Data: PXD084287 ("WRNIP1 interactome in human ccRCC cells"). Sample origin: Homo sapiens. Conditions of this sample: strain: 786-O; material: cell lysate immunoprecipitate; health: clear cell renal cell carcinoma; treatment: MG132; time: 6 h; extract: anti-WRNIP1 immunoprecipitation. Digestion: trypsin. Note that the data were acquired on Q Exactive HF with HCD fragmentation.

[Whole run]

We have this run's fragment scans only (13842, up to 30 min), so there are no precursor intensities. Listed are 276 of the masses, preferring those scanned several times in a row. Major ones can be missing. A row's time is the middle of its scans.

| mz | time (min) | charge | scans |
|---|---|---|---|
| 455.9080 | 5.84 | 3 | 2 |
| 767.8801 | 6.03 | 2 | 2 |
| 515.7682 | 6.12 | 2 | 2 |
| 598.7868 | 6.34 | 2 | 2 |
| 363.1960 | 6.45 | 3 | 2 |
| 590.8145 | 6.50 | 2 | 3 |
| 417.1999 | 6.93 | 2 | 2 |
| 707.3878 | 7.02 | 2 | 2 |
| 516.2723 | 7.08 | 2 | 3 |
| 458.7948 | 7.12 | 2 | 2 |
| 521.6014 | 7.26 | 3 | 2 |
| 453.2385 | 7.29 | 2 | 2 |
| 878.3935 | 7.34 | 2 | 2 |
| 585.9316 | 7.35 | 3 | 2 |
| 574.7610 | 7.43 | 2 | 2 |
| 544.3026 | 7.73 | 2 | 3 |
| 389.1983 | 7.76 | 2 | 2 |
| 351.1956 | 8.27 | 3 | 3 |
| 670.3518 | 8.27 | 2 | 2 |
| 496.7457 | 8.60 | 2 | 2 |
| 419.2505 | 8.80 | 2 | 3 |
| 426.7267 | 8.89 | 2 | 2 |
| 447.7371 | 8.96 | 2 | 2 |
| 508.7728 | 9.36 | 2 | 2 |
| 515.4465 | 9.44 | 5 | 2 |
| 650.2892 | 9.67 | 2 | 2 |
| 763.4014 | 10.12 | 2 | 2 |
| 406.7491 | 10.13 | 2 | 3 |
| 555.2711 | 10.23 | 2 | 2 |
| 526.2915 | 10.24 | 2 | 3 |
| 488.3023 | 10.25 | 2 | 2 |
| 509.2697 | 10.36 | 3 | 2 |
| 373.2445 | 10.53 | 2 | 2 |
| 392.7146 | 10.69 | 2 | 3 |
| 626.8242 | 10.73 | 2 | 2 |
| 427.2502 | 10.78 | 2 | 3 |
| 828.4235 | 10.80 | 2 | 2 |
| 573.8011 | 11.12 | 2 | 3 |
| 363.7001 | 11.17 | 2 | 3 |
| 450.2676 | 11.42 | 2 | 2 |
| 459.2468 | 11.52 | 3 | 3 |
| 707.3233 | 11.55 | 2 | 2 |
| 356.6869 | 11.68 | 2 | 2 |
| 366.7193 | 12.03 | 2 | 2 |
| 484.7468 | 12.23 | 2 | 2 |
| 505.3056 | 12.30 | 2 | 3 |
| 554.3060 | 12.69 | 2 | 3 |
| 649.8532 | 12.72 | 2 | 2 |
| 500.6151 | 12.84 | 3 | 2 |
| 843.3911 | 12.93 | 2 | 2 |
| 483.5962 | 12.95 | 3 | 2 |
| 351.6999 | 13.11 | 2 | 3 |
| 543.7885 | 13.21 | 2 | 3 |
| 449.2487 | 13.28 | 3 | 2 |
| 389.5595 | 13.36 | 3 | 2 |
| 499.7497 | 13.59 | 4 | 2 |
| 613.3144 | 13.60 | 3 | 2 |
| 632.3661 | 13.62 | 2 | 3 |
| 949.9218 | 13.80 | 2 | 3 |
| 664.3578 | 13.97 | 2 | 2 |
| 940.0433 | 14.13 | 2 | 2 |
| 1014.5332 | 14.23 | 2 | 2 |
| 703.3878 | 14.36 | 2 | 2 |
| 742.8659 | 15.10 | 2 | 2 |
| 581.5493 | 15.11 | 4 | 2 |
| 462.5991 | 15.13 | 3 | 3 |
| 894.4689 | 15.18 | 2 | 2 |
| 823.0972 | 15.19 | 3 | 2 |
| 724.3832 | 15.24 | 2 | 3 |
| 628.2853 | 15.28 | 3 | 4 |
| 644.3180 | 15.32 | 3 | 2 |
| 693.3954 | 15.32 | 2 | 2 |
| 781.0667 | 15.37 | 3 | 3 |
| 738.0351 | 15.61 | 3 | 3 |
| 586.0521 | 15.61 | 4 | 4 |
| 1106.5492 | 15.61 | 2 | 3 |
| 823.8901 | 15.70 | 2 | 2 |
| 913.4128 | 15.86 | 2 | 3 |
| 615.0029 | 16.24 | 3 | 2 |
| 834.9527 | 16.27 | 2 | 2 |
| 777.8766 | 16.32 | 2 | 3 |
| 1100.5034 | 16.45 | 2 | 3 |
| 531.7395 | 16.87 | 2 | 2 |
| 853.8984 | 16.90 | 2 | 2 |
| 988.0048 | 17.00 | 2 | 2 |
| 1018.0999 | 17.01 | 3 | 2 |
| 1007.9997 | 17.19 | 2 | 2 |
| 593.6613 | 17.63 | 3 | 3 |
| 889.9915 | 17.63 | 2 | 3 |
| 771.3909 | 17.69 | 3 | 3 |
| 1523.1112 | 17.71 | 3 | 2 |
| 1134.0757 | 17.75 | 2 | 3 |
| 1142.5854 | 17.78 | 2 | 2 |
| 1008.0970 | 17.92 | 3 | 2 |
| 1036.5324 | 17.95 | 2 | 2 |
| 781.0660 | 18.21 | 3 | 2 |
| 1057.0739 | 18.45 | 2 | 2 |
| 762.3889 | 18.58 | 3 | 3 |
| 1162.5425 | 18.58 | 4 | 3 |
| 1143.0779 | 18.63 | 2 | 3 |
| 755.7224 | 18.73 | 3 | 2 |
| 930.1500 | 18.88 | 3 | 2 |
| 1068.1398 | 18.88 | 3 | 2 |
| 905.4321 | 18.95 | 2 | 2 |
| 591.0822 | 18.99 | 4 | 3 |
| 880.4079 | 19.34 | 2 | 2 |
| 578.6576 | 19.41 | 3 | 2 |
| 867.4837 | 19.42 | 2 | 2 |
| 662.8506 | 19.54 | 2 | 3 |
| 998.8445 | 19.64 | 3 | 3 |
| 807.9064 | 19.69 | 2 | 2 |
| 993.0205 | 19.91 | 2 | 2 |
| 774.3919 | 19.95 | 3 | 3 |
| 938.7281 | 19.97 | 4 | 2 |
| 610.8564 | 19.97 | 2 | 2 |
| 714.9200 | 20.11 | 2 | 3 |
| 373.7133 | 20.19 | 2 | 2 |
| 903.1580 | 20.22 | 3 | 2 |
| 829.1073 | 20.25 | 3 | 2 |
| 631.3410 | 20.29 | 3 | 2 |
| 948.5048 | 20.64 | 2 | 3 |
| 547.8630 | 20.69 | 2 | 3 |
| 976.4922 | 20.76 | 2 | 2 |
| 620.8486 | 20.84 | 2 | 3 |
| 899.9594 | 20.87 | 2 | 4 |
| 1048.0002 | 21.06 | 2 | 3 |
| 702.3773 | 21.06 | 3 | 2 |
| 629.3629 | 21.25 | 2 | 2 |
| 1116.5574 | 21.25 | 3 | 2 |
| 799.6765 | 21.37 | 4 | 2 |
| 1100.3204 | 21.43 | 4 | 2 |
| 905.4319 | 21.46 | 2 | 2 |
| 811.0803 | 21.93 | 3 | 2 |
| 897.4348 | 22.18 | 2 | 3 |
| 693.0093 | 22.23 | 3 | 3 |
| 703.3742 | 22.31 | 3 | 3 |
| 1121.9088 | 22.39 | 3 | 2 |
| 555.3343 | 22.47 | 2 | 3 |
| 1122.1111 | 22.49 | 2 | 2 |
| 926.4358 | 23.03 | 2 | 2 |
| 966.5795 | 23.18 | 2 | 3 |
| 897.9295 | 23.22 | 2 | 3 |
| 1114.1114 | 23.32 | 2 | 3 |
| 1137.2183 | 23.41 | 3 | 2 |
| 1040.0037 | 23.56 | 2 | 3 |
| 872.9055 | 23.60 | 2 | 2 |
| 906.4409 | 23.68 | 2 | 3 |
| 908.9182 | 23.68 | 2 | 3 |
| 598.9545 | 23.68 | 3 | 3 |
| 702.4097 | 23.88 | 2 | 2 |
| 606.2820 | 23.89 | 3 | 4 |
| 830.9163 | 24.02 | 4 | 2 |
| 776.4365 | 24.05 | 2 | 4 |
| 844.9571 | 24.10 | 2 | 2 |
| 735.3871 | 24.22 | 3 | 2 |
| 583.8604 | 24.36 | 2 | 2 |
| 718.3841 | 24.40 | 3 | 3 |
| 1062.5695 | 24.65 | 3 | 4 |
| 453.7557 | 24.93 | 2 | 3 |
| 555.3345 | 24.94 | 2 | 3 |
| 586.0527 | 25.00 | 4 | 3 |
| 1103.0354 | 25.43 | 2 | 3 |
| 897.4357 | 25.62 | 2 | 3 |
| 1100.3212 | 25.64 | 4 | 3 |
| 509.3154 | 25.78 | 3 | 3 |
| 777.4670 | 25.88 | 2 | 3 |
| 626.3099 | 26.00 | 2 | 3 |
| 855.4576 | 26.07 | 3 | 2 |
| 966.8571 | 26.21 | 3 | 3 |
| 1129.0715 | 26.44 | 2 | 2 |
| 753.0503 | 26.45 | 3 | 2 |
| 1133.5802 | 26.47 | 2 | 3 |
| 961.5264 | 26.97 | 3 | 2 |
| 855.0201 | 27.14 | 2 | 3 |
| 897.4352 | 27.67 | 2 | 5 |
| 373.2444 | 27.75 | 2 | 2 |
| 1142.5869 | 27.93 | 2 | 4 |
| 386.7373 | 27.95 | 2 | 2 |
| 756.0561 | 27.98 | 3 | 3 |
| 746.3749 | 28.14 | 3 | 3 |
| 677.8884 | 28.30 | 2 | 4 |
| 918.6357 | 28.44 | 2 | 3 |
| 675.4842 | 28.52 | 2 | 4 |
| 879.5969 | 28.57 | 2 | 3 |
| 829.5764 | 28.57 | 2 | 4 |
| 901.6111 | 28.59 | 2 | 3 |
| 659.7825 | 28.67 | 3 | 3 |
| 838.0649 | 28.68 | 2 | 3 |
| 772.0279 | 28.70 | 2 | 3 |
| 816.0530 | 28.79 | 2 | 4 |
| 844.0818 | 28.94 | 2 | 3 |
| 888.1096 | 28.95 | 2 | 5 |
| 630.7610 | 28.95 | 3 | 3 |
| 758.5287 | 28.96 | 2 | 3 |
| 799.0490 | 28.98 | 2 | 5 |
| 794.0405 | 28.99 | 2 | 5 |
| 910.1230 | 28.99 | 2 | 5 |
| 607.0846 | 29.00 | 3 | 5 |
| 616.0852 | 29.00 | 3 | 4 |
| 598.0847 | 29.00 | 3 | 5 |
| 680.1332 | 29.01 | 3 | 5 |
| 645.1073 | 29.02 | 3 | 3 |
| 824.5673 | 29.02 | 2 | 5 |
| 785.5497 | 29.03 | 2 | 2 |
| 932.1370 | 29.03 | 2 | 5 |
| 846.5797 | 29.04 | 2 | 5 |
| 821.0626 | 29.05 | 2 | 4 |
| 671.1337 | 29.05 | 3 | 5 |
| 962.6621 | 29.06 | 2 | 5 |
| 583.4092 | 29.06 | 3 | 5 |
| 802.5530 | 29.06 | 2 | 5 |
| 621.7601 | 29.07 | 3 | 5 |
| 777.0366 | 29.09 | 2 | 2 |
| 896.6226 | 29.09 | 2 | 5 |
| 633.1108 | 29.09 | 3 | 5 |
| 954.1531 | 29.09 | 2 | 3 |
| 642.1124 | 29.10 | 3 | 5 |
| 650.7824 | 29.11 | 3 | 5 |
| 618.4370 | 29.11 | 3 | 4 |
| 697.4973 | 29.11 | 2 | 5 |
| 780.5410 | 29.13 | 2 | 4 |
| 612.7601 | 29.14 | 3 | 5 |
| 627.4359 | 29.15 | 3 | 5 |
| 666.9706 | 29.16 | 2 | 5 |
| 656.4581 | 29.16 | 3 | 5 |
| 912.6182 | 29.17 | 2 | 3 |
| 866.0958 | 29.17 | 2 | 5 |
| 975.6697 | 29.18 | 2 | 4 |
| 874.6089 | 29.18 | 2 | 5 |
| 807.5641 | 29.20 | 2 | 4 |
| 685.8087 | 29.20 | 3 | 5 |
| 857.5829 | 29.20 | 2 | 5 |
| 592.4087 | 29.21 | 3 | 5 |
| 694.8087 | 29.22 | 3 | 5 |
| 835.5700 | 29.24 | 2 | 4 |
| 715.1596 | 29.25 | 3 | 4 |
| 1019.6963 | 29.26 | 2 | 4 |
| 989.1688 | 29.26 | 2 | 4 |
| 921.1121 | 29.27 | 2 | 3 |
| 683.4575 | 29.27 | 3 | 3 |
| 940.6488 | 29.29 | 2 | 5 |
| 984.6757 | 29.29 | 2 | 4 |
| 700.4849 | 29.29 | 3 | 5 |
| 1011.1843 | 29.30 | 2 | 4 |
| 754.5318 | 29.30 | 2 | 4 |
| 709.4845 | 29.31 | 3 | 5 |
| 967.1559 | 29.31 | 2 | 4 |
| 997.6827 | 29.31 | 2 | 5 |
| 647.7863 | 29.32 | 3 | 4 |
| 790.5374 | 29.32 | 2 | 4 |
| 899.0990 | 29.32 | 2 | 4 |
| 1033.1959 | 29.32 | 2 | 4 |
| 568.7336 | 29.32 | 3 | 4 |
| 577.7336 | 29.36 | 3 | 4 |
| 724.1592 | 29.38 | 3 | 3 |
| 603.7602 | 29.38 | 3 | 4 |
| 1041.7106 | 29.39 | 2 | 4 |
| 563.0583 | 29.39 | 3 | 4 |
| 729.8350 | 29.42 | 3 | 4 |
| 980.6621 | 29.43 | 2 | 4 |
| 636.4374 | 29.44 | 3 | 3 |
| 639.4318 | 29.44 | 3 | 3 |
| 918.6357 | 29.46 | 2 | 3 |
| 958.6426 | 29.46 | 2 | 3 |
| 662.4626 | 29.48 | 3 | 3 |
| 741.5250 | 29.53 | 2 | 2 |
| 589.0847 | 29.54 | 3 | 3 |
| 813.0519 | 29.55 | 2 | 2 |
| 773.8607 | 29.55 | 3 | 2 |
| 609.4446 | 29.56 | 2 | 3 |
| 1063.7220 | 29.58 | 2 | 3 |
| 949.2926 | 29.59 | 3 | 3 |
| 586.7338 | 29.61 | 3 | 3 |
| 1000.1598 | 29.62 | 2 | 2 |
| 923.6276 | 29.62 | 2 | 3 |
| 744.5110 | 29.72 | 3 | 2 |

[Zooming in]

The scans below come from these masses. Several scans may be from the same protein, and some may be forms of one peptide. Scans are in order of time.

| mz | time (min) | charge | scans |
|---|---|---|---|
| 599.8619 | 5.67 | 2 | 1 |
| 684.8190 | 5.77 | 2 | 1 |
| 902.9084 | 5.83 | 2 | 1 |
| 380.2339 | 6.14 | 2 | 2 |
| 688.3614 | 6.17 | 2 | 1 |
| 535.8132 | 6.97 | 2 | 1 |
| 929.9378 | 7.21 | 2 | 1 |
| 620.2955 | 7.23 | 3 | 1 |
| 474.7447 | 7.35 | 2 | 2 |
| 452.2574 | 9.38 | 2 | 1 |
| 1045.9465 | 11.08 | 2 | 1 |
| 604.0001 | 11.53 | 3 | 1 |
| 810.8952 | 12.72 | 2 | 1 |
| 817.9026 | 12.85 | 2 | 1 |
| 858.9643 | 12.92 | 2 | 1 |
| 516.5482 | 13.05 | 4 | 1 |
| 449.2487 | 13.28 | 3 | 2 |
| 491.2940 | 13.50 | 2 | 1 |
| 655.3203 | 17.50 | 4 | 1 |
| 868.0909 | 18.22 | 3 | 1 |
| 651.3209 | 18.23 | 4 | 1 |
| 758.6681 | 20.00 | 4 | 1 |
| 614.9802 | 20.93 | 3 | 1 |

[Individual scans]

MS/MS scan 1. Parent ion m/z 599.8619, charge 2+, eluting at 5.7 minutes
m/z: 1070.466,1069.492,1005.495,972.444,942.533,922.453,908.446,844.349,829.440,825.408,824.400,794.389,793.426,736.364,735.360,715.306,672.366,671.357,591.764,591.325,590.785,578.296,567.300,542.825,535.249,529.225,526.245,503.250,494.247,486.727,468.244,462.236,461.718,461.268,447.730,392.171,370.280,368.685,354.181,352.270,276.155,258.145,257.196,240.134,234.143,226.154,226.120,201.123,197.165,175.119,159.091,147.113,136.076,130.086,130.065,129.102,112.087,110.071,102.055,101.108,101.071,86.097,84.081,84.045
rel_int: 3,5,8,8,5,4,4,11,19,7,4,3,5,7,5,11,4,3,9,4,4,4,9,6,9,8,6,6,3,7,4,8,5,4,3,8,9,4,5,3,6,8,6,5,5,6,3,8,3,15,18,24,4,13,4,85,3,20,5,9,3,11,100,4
Marked peaks: y1 +K 147.113 | y2 +S 234.143 | y7 829.440 | y8 +I 942.533 | b2 +KK 257.196 | b3 +I 370.280 | y1-H2O 129.102 | y1-NH3 130.086 | b3-H2O 352.270 | a1 101.108 | Imm-E-H2O 84.045 | Imm-K-NH3 84.081 | Imm-L/I 86.097 | Imm-Q 101.071 | Imm-E 102.055
Sequence: KKIPQQLESK
Conf.: 90%

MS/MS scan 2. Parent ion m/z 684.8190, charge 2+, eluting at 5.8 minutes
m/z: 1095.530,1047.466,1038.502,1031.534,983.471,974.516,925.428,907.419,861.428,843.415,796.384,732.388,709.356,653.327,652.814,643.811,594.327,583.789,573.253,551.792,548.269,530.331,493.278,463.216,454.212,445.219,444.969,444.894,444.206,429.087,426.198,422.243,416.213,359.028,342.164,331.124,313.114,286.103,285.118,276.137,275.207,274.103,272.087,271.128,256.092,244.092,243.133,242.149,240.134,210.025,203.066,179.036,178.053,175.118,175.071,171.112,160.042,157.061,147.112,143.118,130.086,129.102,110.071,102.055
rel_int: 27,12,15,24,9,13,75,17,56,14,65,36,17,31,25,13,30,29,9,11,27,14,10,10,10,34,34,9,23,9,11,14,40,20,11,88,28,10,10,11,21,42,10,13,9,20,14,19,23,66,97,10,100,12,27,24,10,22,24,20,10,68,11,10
Marked peaks: y1 +K 147.112 | y2 +K 275.207 | y3 +M(+15.99) 422.243 | y4 +A 493.278 | y5 +T 594.327 | y6 +D 709.356 | y7 +S 796.384 | y8 +E 925.428 | y8^2 463.216 | y9 +L 1038.502 | y10 +G 1095.530 | y10^2 548.269 | y11^2 +A 583.789 | b2 +SD 203.066 | b3 +A 274.103 | b4 +G 331.124 | b5 +L 444.206 | b6 +E 573.253 | y1-H2O 129.102 | y1-NH3 130.086 | y5-CH4SO 530.331 | y7-CH4SO 732.388 | y8-CH4SO 861.428 | y8-H2O 907.419 | y8-H2O^2 454.212 | y9-CH4SO 974.516 | y10-CH4SO 1031.534 | y11-CH4SO^2 551.792 | b3-H2O 256.092 | b4-H2O 313.114 | b5-H2O 426.198 | a2 175.071 | a5 416.213 | prec-CH4SO^2 652.814 | internal GL-CO 143.118 | internal GL 171.112 | internal AGL 242.149 | internal LE 243.133 | internal DAG 244.092 | internal M(+15.99)K 276.137 | Imm-E 102.055
Sequence: SDAGLESDTAM(+15.99)KK
Conf.: 99%

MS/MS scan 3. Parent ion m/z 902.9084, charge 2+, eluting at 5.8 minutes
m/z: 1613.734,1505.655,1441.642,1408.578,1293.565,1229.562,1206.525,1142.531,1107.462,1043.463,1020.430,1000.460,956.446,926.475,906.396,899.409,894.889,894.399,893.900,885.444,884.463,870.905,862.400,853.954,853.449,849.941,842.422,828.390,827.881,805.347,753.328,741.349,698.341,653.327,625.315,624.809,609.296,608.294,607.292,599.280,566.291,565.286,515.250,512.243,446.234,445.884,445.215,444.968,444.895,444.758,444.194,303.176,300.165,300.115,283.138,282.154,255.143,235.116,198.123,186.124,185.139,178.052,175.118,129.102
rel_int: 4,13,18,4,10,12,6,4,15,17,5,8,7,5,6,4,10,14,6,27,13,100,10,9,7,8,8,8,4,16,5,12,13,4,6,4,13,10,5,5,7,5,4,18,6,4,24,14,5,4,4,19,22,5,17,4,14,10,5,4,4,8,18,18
Marked peaks: y1 +R 175.118 | y2 +Q 303.176 | y6 805.347 | y7 +T 906.396 | y8 +N 1020.430 | y9 +S 1107.462 | y10 +V 1206.525 | y11 +S 1293.565 | y12 +D 1408.578 | y13 +P 1505.655 | y13^2 753.328 | b2 +KG 186.124 | b3 +N 300.165 | b5 +PD 512.243 | b6 +S 599.280 | b7 +V 698.341 | b9 +SN 899.409 | b10 +T 1000.460 | y4-CH4SO 515.250 | y6-CH4SO 741.349 | y9-CH4SO 1043.463 | y10-CH4SO 1142.531 | y11-CH4SO 1229.562 | y13-CH4SO 1441.642 | b3-H2O 282.154 | b3-NH3 283.138 | prec-CH4SO^2 870.905 | prec-H2O^2 893.900 | prec-NH3^2 894.399 | internal PDS 300.115
Sequence: KGNPDSVSNTPEM(+15.99)EQR
Conf.: 99%

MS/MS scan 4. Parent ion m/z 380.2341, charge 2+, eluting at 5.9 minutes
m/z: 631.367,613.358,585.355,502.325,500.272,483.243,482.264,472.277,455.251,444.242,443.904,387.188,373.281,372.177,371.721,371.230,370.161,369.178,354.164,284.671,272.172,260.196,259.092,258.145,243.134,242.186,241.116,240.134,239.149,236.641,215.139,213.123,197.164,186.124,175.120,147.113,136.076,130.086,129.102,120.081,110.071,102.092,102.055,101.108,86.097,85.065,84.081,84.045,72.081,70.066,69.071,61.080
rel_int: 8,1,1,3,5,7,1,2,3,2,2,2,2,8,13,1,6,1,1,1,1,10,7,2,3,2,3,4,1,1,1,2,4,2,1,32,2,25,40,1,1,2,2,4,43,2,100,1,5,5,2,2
Marked peaks: y1 +K 147.113 | y2 +L 260.196 | y3 +L 373.281 | y4 +E 502.325 | b3 +SGL 258.145 | b4 +E 387.188 | b5 +L 500.272 | b6 +L 613.358 | y1-H2O 129.102 | y1-NH3 130.086 | y2-H2O 242.186 | b3-H2O 240.134 | b4-H2O 369.178 | b5-H2O 482.264 | a5 472.277 | prec-H2O^2 371.230 | prec-NH3^2 371.721 | Imm-E-H2O 84.045 | Imm-K-NH3 84.081 | Imm-L/I 86.097 | Imm-K 101.108 | Imm-E 102.055
Sequence: SGLELLK
Conf.: 30%
Not ruled out: GSIEILK 30%; other 40%

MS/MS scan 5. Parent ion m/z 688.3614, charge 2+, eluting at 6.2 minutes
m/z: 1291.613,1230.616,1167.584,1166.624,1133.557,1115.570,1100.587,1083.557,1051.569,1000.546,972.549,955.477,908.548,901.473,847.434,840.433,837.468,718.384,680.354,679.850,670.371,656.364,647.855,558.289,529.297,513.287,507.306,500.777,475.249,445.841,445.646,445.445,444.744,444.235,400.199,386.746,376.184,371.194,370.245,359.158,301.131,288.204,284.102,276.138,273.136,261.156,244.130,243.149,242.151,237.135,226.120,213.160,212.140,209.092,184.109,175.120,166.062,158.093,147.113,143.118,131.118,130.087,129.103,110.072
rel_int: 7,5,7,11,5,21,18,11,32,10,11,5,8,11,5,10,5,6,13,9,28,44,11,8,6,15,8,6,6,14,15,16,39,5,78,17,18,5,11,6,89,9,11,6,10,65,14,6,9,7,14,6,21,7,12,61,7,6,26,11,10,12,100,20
Marked peaks: y1 +K 147.113 | y2 +N 261.156 | y3 +D 376.184 | y4 +V 475.249 | y8 847.434 | y10 +PR 1100.587 | b2 +M(+15.99)K 276.138 | b4 +PR 529.297 | b8 901.473 | b9 +V 1000.546 | b9^2 500.777 | b10 +D 1115.570 | b10^2 558.289 | y1-H2O 129.103 | y1-NH3 130.087 | y2-NH3 244.130 | y3-NH3 359.158 | y10-NH3 1083.557 | b2-CH4SO 212.140 | b6-NH3 680.354 | b10-CH4SO 1051.569 | a9 972.549 | prec-CH4SO^2 656.364 | prec-NH3^2 679.850 | internal PAG 226.120
Sequence: M(+15.99)KPRPAGFVDNK
Conf.: 99%

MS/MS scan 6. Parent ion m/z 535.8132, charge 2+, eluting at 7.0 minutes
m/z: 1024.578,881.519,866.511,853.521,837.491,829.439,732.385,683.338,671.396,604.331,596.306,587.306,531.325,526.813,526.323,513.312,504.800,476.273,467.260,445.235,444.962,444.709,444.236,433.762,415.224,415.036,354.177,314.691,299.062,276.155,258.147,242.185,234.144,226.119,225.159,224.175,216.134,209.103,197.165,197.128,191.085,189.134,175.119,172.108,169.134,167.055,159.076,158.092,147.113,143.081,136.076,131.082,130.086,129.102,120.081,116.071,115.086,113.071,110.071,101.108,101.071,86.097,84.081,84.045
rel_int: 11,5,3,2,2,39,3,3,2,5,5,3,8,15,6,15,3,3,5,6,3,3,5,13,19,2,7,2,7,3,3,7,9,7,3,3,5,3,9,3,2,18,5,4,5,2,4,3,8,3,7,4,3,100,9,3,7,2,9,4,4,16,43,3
Compared with scan 1, this peptide measures about 128.10 Da lighter. The peaks in common include that scan's y1, y2 and y7. Shifted by that mass: that scan's b3 to 242.185 (b2 here).
Marked peaks: y1 +K 147.113 | y2 +S 234.144 | y4 +LE 476.273 | y5 +Q 604.331 | y6 +Q 732.385 | y7 +P 829.439 | y7^2 415.224 | b2 +KI 242.185 | b7 837.491 | y1-H2O 129.102 | y1-NH3 130.086 | y2-H2O 216.134 | y5-NH3 587.306 | b2-H2O 224.175 | b2-NH3 225.159 | a1 101.108 | prec-H2O^2 526.813 | internal PQQ 354.177 | internal IPQQ 467.260 | internal PQQLE 596.306 | internal PQQLES 683.338 | Imm-E-H2O 84.045 | Imm-K-NH3 84.081 | Imm-L/I 86.097 | Imm-Q 101.071
Sequence: KIPQQLESK
Conf.: 99%

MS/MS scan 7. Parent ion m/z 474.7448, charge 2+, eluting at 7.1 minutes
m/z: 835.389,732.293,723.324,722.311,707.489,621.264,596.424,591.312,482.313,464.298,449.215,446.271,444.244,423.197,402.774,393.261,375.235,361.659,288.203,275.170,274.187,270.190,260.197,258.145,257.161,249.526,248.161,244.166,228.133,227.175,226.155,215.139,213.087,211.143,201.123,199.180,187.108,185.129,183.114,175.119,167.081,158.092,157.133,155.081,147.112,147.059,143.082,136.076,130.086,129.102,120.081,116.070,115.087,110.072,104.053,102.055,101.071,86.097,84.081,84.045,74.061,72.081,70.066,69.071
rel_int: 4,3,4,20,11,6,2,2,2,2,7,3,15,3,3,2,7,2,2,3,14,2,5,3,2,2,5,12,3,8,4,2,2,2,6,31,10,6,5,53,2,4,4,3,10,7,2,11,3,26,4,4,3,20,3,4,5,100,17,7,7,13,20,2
Marked peaks: y1 +K 147.112 | y2 +Q 275.170 | y3 +C(+71.04) 449.215 | y5 +GD 621.264 | y6 +T 722.311 | y6^2 361.659 | y7 +L 835.389 | b2 +LL 227.175 | y1-H2O 129.102 | y1-NH3 130.086 | y2-H2O 257.161 | y2-NH3 258.145 | a2 199.180 | Imm-T 74.061 | Imm-Q-NH3 84.045 | Imm-K-NH3 84.081 | Imm-L/I 86.097 | Imm-Q 101.071
Sequence: LLTGDC(+71.04)QK
Conf.: 75%
Not ruled out: other 25%

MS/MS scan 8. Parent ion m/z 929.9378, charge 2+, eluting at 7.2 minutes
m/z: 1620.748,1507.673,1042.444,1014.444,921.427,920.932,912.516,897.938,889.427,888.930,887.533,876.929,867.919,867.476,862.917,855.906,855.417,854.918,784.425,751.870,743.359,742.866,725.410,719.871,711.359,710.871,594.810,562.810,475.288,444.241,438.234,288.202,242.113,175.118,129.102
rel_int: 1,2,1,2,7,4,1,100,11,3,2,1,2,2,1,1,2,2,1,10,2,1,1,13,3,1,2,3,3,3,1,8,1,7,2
Marked peaks: y1 +R 175.118 | y2 +L 288.202 | y9^2 594.810 | y12^2 +QGE 751.870 | b2 +(+42.01)-AQ 242.113 | b9 1042.444 | y7-CH4SO 867.476 | y9-CH4SO^2 562.810 | y12-CH4SO^2 719.871 | y12-H2O^2 742.866 | y12-NH3^2 743.359 | b13-CH4SO 1507.673 | b14-CH4SO 1620.748 | a9 1014.444 | prec-CH4SO^2 897.938 | prec-H2O^2 920.932 | prec-NH3^2 921.427
Sequence: (+42.01)-AQDQGEKENPM(+15.99)RELR
Conf.: 90%

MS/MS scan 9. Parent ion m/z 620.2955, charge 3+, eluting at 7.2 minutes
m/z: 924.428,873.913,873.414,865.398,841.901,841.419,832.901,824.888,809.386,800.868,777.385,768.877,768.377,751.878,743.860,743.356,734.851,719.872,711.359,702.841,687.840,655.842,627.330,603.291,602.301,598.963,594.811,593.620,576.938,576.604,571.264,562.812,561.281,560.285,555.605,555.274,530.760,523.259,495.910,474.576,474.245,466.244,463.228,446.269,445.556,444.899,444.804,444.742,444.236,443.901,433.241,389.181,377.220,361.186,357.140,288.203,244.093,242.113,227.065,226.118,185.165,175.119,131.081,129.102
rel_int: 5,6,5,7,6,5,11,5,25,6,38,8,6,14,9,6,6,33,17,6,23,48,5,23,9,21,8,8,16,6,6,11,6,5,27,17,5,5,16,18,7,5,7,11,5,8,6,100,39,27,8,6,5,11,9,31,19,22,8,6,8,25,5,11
The same neutral mass as scan 8, in a different charge state and at about the same time. The peaks in common include that scan's b2, y1, y2, y9^2 and y12^2.
Marked peaks: y1 +R 175.119 | y2 +L 288.203 | y7^2 466.244 | y8^2 +E 530.760 | y9^2 +K 594.811 | y11^2 +GE 687.840 | y12^2 +Q 751.878 | y13^2 +D 809.386 | y14^2 +Q 873.414 | b2 +(+42.01)-AQ 242.113 | b3 +D 357.140 | y9-CH4SO^2 562.812 | y11-CH4SO^2 655.842 | y12-CH4SO^2 719.872 | y12-NH3^2 743.356 | y13-CH4SO^2 777.385 | y13-NH3^2 800.868 | y14-CH4SO^2 841.419 | prec-CH4SO^3 598.963 | y12-NH3^2 13C 743.860 | y14^2 13C 873.913
Sequence: (+42.01)-AQDQGEKENPM(+15.99)RELR
Conf.: 99%

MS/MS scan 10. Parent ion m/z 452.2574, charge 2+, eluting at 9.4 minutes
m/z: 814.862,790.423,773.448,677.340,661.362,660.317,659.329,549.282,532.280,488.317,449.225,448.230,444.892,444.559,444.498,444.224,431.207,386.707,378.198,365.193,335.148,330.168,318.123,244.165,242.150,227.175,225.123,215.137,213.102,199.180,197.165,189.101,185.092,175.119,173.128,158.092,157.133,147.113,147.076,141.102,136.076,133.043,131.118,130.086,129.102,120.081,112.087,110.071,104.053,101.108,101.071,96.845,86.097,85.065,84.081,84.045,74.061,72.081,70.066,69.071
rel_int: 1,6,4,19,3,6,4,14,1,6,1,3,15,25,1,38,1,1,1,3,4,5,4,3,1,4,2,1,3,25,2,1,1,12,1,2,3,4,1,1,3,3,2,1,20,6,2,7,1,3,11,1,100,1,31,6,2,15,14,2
Marked peaks: y1 +R 175.119 | y2 +C(+57.02) 335.148 | y3 +L 448.230 | y4 +T 549.282 | y5 +Q 677.340 | y6 +L 790.423 | b2 +IL 227.175 | y1-NH3 158.092 | y2-NH3 318.123 | y3-NH3 431.207 | y5-H2O 659.329 | y5-NH3 660.317 | y5-H2O^2 330.168 | y6-H2O^2 386.707 | a2 199.180 | internal TL 215.137 | internal LQ 242.150 | Imm-T 74.061 | Imm-Q-NH3 84.045 | Imm-L/I 86.097 | Imm-Q 101.071 | Imm-R-NH3 112.087 | Imm-C(cam) 133.043
Sequence: ILQTLC(+57.02)R
Conf.: 99%

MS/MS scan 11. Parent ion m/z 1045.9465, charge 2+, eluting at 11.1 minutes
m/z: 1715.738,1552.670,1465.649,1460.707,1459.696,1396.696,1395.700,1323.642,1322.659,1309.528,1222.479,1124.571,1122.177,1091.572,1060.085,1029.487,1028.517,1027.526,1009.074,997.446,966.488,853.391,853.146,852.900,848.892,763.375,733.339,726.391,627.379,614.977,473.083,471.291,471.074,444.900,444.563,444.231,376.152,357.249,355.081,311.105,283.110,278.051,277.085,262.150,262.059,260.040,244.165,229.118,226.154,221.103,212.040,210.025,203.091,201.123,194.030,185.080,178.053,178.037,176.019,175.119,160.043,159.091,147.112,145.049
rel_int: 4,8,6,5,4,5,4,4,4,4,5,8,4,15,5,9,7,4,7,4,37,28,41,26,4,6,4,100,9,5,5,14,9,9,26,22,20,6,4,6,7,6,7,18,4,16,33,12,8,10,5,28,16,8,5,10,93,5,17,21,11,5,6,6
Marked peaks: y1 +K 147.112 | y2 +P 244.165 | y3 +L 357.249 | y13 1465.649 | y14 +S 1552.670 | y15 +Y 1715.738 | b2 +VE 229.118 | b3 +M(+15.99) 376.152 | y2-H2O 226.154 | a2 201.123
Sequence: VEM(+15.99)YSGSDDDDDFNKLPK
Conf.: 90%

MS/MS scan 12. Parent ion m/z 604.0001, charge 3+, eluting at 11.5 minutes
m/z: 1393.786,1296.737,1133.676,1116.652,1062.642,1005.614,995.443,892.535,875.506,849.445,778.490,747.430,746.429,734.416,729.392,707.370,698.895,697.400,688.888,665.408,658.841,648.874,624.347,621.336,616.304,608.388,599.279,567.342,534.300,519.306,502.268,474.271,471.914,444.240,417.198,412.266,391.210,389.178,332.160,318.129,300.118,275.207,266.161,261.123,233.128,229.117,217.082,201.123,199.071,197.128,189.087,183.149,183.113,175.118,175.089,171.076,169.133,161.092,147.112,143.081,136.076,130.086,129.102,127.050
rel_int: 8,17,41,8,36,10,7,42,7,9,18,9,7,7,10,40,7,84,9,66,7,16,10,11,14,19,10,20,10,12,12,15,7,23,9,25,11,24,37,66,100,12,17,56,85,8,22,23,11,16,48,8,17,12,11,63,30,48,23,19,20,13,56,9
Marked peaks: y1 +K 147.112 | y2 +K 275.207 | y3 +H 412.266 | y5 +PV 608.388 | y6 +G 665.408 | y7 +I 778.490 | y8 +N 892.535 | y9 +I 1005.614 | y10 +G 1062.642 | y11 +A 1133.676 | y11^2 567.342 | y12 +Y 1296.737 | y12^2 648.874 | y13 +P 1393.786 | y13^2 697.400 | b2 +TS 189.087 | b3 +E 318.129 | b4 +V 417.198 | y1-H2O 129.102 | y1-NH3 130.086 | y8-NH3 875.506 | y11-NH3 1116.652 | y13-NH3^2 688.888 | b2-H2O 171.076 | b3-H2O 300.118 | a2 161.092 | internal VP-CO 169.133 | internal VP 197.128 | internal SE-H2O 199.071 | internal EV-CO 201.123 | internal SE 217.082 | internal EV 229.117 | internal PY-CO 233.128 | internal PY 261.123 | internal HK 266.161 | internal PYA 332.160 | internal GPVH 391.210 | internal PYAGI 502.268 | internal PYAGIN 616.304 | Imm-Y 136.076
Sequence: TSEVPYAGINIGPVHKK
Conf.: 99%

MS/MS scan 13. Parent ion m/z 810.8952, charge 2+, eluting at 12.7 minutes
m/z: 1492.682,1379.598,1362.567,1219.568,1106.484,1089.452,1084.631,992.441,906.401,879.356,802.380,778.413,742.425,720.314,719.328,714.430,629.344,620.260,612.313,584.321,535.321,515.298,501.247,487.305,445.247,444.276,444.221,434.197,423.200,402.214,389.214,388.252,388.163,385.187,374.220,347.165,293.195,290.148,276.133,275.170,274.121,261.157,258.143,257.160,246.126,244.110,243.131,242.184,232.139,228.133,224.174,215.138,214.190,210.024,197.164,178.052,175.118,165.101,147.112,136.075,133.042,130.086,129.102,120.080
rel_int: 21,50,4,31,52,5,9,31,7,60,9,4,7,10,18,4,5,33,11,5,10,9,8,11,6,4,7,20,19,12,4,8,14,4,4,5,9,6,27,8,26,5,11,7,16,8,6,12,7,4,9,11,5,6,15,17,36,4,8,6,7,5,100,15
Marked peaks: y1 +R 175.118 | y2 +D 290.148 | y3 +G 347.165 | y4 +S 434.197 | y6 +GE 620.260 | y7 +V 719.328 | y8 +C(+57.02) 879.356 | y9 +I 992.441 | y10 +N 1106.484 | y11 +L 1219.568 | y12 +C(+57.02) 1379.598 | y13 +L 1492.682 | b2 +KL 242.184 | b3 +C(+57.02) 402.214 | b4 +L 515.298 | b5 +N 629.344 | b6 +I 742.425 | y10-NH3 1089.452 | y12-NH3 1362.567 | b2-H2O 224.174 | b3-NH3 385.187 | b5-NH3 612.313 | a2 214.190 | a3 374.220 | a4 487.305 | a6 714.430 | prec-NH3^2 802.380 | internal LN 228.133 | internal LC(+57.02)-CO 246.126 | internal LC(+57.02) 274.121 | internal C(+57.02)LN 388.163 | internal LC(+57.02)LN 501.247 | Imm-C(cam) 133.042
Sequence: KLC(+57.02)LNIC(+57.02)VGESGDR
Conf.: 99%

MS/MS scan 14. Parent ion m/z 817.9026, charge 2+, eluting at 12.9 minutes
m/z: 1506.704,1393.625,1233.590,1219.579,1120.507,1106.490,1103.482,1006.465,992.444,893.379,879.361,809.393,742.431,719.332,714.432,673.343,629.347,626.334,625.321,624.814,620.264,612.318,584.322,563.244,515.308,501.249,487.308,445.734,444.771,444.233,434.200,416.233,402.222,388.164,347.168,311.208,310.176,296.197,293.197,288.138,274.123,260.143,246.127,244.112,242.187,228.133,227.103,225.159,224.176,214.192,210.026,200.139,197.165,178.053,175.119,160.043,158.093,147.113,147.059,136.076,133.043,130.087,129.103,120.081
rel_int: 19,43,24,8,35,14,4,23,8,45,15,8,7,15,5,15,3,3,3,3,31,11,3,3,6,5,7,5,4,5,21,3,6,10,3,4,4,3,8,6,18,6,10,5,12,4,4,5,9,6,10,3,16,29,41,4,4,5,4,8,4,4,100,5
Against scan 13, the neutral mass is about 14.01 Da heavier. Shared peaks include that scan's b4, b5, b6, y1, y3, y4, y6 and y7. Moved by the same mass: scan 13's y8 to 893.379, y9 to 1006.465, y10 to 1120.507, y11 to 1233.590, y12 to 1393.625.
Marked peaks: y1 +R 175.119 | y3 +GD 347.168 | y4 +S 434.200 | y5 +E 563.244 | y6 +G 620.264 | y7 +V 719.332 | y8 +C(+71.04) 893.379 | y9 +I 1006.465 | y10 +N 1120.507 | y11 +L 1233.590 | y12 +C(+57.02) 1393.625 | y13 +L 1506.704 | b2 +KL 242.187 | b3 +C(+57.02) 402.222 | b4 +L 515.308 | b5 +N 629.347 | b6 +I 742.431 | y1-NH3 158.093 | y10-NH3 1103.482 | b2-H2O 224.176 | b2-NH3 225.159 | b5-NH3 612.318 | a2 214.192 | a4 487.308 | a6 714.432 | prec-NH3^2 809.393 | internal LN-CO 200.139 | internal LN 228.133 | internal LC(+57.02)-CO 246.127 | internal IC(+71.04)-CO 260.143 | internal LC(+57.02) 274.123 | internal IC(+71.04) 288.138 | internal C(+57.02)LN 388.164 | internal LC(+57.02)LN 501.249 | Imm-C(cam) 133.043
Sequence: KLC(+57.02)LNIC(+71.04)VGESGDR
Conf.: 90%

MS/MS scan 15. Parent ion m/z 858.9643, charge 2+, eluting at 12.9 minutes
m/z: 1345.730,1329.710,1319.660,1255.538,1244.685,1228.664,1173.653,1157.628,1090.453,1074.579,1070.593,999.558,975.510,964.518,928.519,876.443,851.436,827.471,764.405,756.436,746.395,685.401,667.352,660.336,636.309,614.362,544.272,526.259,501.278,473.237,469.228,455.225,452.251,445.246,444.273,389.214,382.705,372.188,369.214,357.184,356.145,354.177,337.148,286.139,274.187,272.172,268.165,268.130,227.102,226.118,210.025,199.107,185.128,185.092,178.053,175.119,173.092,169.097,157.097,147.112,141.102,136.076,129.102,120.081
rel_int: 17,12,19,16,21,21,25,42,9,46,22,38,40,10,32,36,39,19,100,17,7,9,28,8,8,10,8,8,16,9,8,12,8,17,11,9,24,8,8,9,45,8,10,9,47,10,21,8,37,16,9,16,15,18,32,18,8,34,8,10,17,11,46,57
Marked peaks: y1 +R 175.119 | y2 +V 274.187 | y3 +D 389.214 | y8 876.443 | y9 +V 975.510 | y10 +V 1074.579 | y11 +V 1173.653 | y12 +A 1244.685 | y13 +T 1345.730 | b3 +ENK 372.188 | b4 +T 473.237 | b5 +A 544.272 | b3-H2O 354.177 | b4-H2O 455.225 | b5-H2O 526.259
Sequence: ENKTAVVVGTITDDVR
Conf.: 90%
Probably co-isolated: IATTTASAATAAAIGATPR/2 at m/z 858.47, with b2 185.128 | y2 272.172 | y5 501.278 | y6 614.362 | y7 685.401 | y8 756.436 | y9 827.471 | y10 928.519 | y11 999.558 | y12 1070.593 | y13 1157.628 | y14 1228.664 | y15 1329.710

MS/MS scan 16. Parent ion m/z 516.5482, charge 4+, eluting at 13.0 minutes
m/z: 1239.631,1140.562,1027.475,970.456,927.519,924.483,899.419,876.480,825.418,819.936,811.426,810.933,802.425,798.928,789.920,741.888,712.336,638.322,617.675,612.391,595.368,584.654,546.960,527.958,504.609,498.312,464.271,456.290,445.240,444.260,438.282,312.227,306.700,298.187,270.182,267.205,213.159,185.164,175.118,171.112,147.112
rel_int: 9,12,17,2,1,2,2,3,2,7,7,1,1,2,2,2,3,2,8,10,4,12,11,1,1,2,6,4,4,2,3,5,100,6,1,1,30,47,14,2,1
Marked peaks: y1 +R 175.118 | y5 612.391 | y5^2 306.700 | y8^2 +SLD 464.271 | y15^2 819.936 | y15^3 546.960 | y16^2 +I 876.480 | y16^3 584.654 | y17^3 +V 617.675 | b2 +VL 213.159 | b3 +V 312.227 | y4-NH3 498.312 | y5-NH3 595.368 | y5-NH3^2 298.187 | y15-H2O^2 810.933 | y15-NH3^2 811.426 | a2 185.164 | internal IG 171.112 | internal VIG 270.182 | internal PALR 438.282
Sequence: VLVIGATNRPDSLDPALRR
Conf.: 90%

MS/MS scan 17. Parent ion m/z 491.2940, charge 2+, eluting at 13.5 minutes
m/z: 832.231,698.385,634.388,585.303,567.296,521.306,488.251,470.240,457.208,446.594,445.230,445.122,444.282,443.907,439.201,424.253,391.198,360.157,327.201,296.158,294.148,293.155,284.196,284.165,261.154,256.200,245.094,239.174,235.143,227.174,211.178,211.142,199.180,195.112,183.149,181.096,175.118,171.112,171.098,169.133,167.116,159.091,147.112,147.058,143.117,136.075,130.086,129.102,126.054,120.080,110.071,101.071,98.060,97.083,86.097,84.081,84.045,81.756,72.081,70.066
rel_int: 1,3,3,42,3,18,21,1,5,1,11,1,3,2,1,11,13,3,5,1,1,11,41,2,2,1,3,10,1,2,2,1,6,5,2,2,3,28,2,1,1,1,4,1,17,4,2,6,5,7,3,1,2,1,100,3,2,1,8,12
Marked peaks: y1 +K 147.112 | y2 +M(+15.99) 294.148 | y3 +P 391.198 | y4 +P 488.251 | y5 +P 585.303 | y5^2 293.155 | y6 +L 698.385 | b2 +GL 171.112 | b3 +L 284.196 | y1-H2O 129.102 | y1-NH3 130.086 | y3-CH4SO 327.201 | y4-CH4SO 424.253 | y4-H2O 470.240 | y5-CH4SO 521.306 | y5-CH4SO^2 261.154 | y6-CH4SO 634.388 | a2 143.117 | a3 256.200 | internal PP-CO 167.116 | internal LP-CO 183.149 | internal PP 195.112 | internal LL-CO 199.180 | internal LP 211.142 | internal LL 227.174 | internal PM(+15.99) 245.094 | internal PPPM(+15.99) 439.201 | Imm-P 70.066 | Imm-K-NH3 84.081 | Imm-L/I 86.097
Sequence: GLLLPPPM(+15.99)K
Conf.: 99%

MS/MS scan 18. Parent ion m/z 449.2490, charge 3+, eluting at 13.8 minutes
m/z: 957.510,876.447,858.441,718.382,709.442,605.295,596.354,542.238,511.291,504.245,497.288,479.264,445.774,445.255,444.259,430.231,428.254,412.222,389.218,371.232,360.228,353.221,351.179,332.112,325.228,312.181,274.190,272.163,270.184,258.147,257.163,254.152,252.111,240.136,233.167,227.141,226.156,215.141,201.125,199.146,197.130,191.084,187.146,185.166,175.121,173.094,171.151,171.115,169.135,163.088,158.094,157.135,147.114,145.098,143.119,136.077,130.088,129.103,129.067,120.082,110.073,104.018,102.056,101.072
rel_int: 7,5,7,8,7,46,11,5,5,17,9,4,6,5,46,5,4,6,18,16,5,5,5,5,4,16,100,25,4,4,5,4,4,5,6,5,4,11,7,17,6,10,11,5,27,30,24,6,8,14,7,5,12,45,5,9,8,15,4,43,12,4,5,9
Compared with scan 15, the neutral mass is about 371.19 Da lighter. Recurring here: scan 15's y1, y2, y3 and y8.
Marked peaks: y1 +R 175.121 | y2 +V 274.190 | y3 +D 389.218 | y4 +D 504.245 | y5 +T 605.295 | y6 +I 718.382 | y8 +GT 876.447 | b2 +TA 173.094 | b3 +V 272.163 | b4 +V 371.232 | y1-NH3 158.094 | y2-NH3 257.163 | y6-NH3^2 351.179 | y8-H2O 858.441 | y9-H2O 957.510 | b3-H2O 254.152 | b4-H2O 353.221 | a2 145.098 | internal AV-CO 143.119 | internal AV 171.115 | internal VV-CO 171.151 | internal TI-CO 187.146 | internal TI-H2O 197.130 | internal VV 199.146 | internal TI 215.141 | internal VGT-H2O 240.136 | internal VGT 258.147 | internal AVV 270.184 | internal TDD 332.112
Sequence: TAVVVGTITDDVR
Conf.: 99%

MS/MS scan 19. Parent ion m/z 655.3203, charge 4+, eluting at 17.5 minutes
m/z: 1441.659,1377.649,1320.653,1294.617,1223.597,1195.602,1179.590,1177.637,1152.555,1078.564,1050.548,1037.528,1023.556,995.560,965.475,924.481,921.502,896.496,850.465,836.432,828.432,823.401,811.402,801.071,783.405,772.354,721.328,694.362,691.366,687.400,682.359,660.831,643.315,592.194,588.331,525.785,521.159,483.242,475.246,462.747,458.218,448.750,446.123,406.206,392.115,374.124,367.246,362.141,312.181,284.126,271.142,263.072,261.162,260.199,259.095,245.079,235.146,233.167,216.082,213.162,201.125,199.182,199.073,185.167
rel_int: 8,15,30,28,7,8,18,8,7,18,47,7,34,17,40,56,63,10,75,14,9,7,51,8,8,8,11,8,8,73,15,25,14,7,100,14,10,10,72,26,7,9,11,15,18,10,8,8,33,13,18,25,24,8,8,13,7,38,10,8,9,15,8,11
Marked peaks: y2 +HR 312.181 | y3 +Y 475.246 | y4 +L 588.331 | y5 +V 687.400 | y6 +Y 850.465 | y7 +A 921.502 | y8 +E 1050.548 | y9 +E 1179.590 | y10 +D 1294.617 | y11 +M(+15.99) 1441.659 | y11^2 721.328 | b8 836.432 | b9 +E 965.475 | b9^2 483.242 | b10 +L 1078.564 | b11 +V 1177.637 | y3-NH3 458.218 | y11-CH4SO 1377.649 | y20-H2O^2 1223.597 | internal LV-CO 185.167 | internal LV 213.162 | internal DE 245.079 | internal EE 259.095 | internal M(+15.99)D 263.072 | internal VM(+15.99)D 362.141 | internal PLR 367.246 | internal DEE 374.124 | internal M(+15.99)DE 392.115 | internal M(+15.99)DEE 521.159 | internal PLREGE 682.359
Sequence: GPPLREGEELVM(+15.99)DEEAYVLYHR
Conf.: 99%

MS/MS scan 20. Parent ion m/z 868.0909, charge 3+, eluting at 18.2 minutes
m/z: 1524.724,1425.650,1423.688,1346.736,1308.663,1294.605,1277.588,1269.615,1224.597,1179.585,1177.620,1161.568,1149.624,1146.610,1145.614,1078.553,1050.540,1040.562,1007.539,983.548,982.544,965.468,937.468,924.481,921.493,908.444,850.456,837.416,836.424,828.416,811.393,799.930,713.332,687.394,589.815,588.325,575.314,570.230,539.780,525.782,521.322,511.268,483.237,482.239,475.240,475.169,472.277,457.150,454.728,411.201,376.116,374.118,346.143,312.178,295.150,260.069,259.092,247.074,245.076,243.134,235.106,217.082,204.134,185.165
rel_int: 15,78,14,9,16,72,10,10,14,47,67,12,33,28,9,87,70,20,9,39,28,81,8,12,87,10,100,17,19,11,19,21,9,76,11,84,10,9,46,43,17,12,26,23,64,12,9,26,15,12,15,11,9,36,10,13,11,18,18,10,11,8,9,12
Against scan 19, this peptide measures about 16.00 Da lighter. Recurring here: that scan's y3, y4, y5, y6, y7, y8, y9 and y10. Moved by the same mass, divided by the ion's charge: scan 19's y11 to 1425.650, y11^2 to 713.332.
Marked peaks: y2 +HR 312.178 | y3 +Y 475.240 | y4 +L 588.325 | y5 +V 687.394 | y6 +Y 850.456 | y7 +A 921.493 | y8 +E 1050.540 | y9 +E 1179.585 | y10 +D 1294.605 | y11 +M 1425.650 | y11^2 713.332 | y12 +V 1524.724 | y20^2 1224.597 | b5 521.322 | b8 +EGE 836.424 | b9 +E 965.468 | b9^2 483.237 | b10 +L 1078.553 | b10^2 539.780 | b11 +V 1177.620 | b12 +M 1308.663 | b13 +D 1423.688 | y2-NH3 295.150 | y9-H2O 1161.568 | y10-NH3 1277.588 | a9 937.468 | a11 1149.624 | internal DE-CO 217.082 | internal AY 235.106 | internal EL 243.134 | internal DE 245.076 | internal MD 247.074 | internal EE 259.092 | internal VMD 346.143 | internal DEE 374.118 | internal MDE 376.116
Sequence: GPPLREGEELVMDEEAYVLYHR
Conf.: 99%

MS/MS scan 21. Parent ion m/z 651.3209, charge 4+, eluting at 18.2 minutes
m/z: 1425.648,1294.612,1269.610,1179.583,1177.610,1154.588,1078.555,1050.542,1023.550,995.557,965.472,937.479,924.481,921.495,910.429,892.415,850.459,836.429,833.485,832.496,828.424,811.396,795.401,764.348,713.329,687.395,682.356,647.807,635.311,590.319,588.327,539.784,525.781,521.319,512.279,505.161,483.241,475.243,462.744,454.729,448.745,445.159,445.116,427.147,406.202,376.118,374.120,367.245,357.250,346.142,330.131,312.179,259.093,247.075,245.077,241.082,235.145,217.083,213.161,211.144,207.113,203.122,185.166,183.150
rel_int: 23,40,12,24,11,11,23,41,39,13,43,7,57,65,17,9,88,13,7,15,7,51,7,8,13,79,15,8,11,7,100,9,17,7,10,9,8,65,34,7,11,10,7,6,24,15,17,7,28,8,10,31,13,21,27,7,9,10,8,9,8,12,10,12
The same neutral mass as scan 20, in a different charge state and at about the same time. The peaks in common include that scan's y5, y6, y7, y8, y9, y10, y11 and y11^2.
Marked peaks: y2 +HR 312.179 | y3 +Y 475.243 | y4 +L 588.327 | y5 +V 687.395 | y6 +Y 850.459 | y7 +A 921.495 | y8 +E 1050.542 | y9 +E 1179.583 | y10 +D 1294.612 | y10^2 647.807 | y11 +M 1425.648 | y11^2 713.329 | b5 521.319 | b8 +EGE 836.429 | b9 +E 965.472 | b9^2 483.241 | b10 +L 1078.555 | b10^2 539.784 | a9 937.479 | internal PL-CO 183.150 | internal LV-CO 185.166 | internal PL 211.144 | internal LV 213.161 | internal DE-CO 217.083 | internal EE-H2O 241.082 | internal DE 245.077 | internal MD 247.075 | internal EE 259.093 | internal EEA 330.131 | internal VMD 346.142 | internal PLR 367.245 | internal DEE 374.120 | internal MDE 376.118 | internal EGEE 445.159 | internal MDEE 505.161 | internal PLREGE 682.356
Sequence: GPPLREGEELVMDEEAYVLYHR
Conf.: 99%

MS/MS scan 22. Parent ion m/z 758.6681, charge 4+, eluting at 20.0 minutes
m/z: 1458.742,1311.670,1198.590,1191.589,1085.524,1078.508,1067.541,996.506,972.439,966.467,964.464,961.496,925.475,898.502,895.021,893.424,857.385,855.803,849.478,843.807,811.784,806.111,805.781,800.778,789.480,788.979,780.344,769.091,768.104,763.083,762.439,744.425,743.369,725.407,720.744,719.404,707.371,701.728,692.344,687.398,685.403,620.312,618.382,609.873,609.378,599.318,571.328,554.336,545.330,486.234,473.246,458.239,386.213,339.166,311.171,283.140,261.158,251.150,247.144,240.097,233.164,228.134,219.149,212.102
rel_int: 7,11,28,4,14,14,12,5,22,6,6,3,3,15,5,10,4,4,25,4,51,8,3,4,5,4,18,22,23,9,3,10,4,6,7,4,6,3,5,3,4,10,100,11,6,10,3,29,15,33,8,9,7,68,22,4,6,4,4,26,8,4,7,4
Marked peaks: y6 685.403 | y11^2 618.382 | y14^2 +IID 788.979 | y16^2 +PD 895.021 | y19^3 +TNR 720.744 | y20^3 +A 744.425 | y21^3 +A 768.104 | y22^3 +M 811.784 | y23^3 +I 849.478 | y24^3 +F 898.502 | b2 +(-17.03)-QQ 240.097 | b3 +V 339.166 | b4 +F 486.234 | b5 +I 599.318 | y11-H2O^2 609.378 | y11-NH3^2 609.873 | a2 212.102 | a3 311.171 | a4 458.239 | internal VF-CO 219.149 | internal QV 228.134 | internal FI-CO 233.164 | internal VF 247.144 | internal FI 261.158 | y14^2 13C 789.480
Sequence: (-17.03)-QQVFIMAATNRPDIIDPAILRPGRLDK
Conf.: 90%
Probably co-isolated: HLYTLDGGDIINALC(+57.02)FSPNR/3 at m/z 759.38, with b2 251.150 | y3 386.213 | y4 473.246 | y5 620.312 | b6 743.369 | y6 780.344 | y7 893.424 | y8 964.464 | b9 972.439 | y9 1078.508 | b10 1085.524 | y10 1191.589

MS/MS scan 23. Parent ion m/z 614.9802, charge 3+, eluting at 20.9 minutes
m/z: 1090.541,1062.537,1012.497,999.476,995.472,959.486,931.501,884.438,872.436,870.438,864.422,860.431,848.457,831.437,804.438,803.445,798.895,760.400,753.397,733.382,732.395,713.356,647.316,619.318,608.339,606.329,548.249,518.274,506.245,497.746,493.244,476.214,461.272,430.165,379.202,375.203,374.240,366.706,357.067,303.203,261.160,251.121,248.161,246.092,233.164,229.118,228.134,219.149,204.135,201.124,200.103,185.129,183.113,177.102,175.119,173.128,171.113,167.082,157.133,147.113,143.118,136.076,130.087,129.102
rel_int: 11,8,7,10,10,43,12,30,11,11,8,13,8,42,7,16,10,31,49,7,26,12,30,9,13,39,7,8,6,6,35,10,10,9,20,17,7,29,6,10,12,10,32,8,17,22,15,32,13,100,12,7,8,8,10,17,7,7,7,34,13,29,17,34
Marked peaks: y1 +K 147.113 | y2 +T 248.161 | y3 +M 379.202 | y4 +N 493.244 | y5 +L 606.329 | y6 +F 753.397 | y7 +M 884.438 | y8 +Q 1012.497 | y13^2 798.895 | y14^2 +F 872.436 | b4 518.274 | b5 +E 647.316 | b6 +I 760.400 | b7 +A 831.437 | b9 +QM 1090.541 | y1-H2O 129.102 | y1-NH3 130.087 | y4-NH3 476.214 | y8-NH3 995.472 | y8-H2O^2 497.746 | a2 219.149 | a5 619.318 | a7 803.445 | a9 1062.537 | internal IA-CO 157.133 | internal IA 185.129 | internal AQ 200.103 | internal LN 228.134 | internal FL-CO 233.164 | internal NM 246.092 | internal FL 261.160 | internal FLN 375.203 | internal MFLN 506.245 | internal FDRE 548.249
Sequence: VFDREIAQMFLNMTK
Conf.: 99%

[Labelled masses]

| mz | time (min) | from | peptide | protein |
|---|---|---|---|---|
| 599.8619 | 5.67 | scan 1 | KKIPQQLESK | EIF5B |
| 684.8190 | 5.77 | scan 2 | SDAGLESDTAM(+15.99)KK | DDX21 |
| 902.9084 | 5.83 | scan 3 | KGNPDSVSNTPEM(+15.99)EQR | NVL |
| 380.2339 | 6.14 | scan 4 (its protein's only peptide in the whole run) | SGLELLK (only a guess) | PDS5A, if the peptide is right (rests on one peptide) |
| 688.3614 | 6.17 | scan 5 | M(+15.99)KPRPAGFVDNK | NVL |
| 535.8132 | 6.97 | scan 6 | KIPQQLESK | EIF5B |
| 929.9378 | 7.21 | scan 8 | (+42.01)-AQDQGEKENPM(+15.99)RELR | RPL11 |
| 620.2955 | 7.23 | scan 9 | (+42.01)-AQDQGEKENPM(+15.99)RELR | RPL11 |
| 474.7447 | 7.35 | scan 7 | LLTGDC(+71.04)QK (uncertain) | GRWD1, if the peptide is right |
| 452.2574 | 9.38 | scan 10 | ILQTLC(+57.02)R | NVL |
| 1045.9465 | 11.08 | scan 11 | VEM(+15.99)YSGSDDDDDFNKLPK | EIF5B |
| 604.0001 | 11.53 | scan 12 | TSEVPYAGINIGPVHKK | EIF5B |
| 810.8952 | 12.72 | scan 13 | KLC(+57.02)LNIC(+57.02)VGESGDR | RPL11 |
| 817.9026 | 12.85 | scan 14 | KLC(+57.02)LNIC(+71.04)VGESGDR | RPL11 |
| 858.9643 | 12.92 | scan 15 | ENKTAVVVGTITDDVR | RPL18 |
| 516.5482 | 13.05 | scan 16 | VLVIGATNRPDSLDPALRR | NVL |
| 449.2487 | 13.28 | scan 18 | TAVVVGTITDDVR | RPL18 |
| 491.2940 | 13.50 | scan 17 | GLLLPPPM(+15.99)K | EIF5B |
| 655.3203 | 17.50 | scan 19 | GPPLREGEELVM(+15.99)DEEAYVLYHR | GRWD1 |
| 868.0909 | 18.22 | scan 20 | GPPLREGEELVMDEEAYVLYHR | GRWD1 |
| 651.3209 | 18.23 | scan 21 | GPPLREGEELVMDEEAYVLYHR | GRWD1 |
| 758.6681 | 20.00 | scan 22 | (-17.03)-QQVFIMAATNRPDIIDPAILRPGRLDK | NVL |
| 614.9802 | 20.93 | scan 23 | VFDREIAQMFLNMTK | TOP3B |

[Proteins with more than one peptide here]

- Scans 1, 6, 11, 12 and 17: 5 peptides of Eukaryotic translation initiation factor 5B (EIF5B, O60841). These scans cover residues 131-148, 452-461, 903-911 and 1000-1016 of its 1220 residues.
- Scans 3, 5, 10, 16 and 22: 5 peptides of Nuclear valosin-containing protein-like (NVL, O15381). These scans cover residues 1-12, 129-144, 404-422, 443-449 and 716-742 of its 856 residues.
- Scans 8, 9, 13 and 14: 2 peptides of Large ribosomal subunit protein uL5 (RPL11, P62913). These scans cover residues 2-16 and 19-32 of its 178 residues.
- Scans 15 and 18: 2 peptides of Large ribosomal subunit protein eL18 (RPL18, Q07020). These scans cover residues 76-91 of its 188 residues.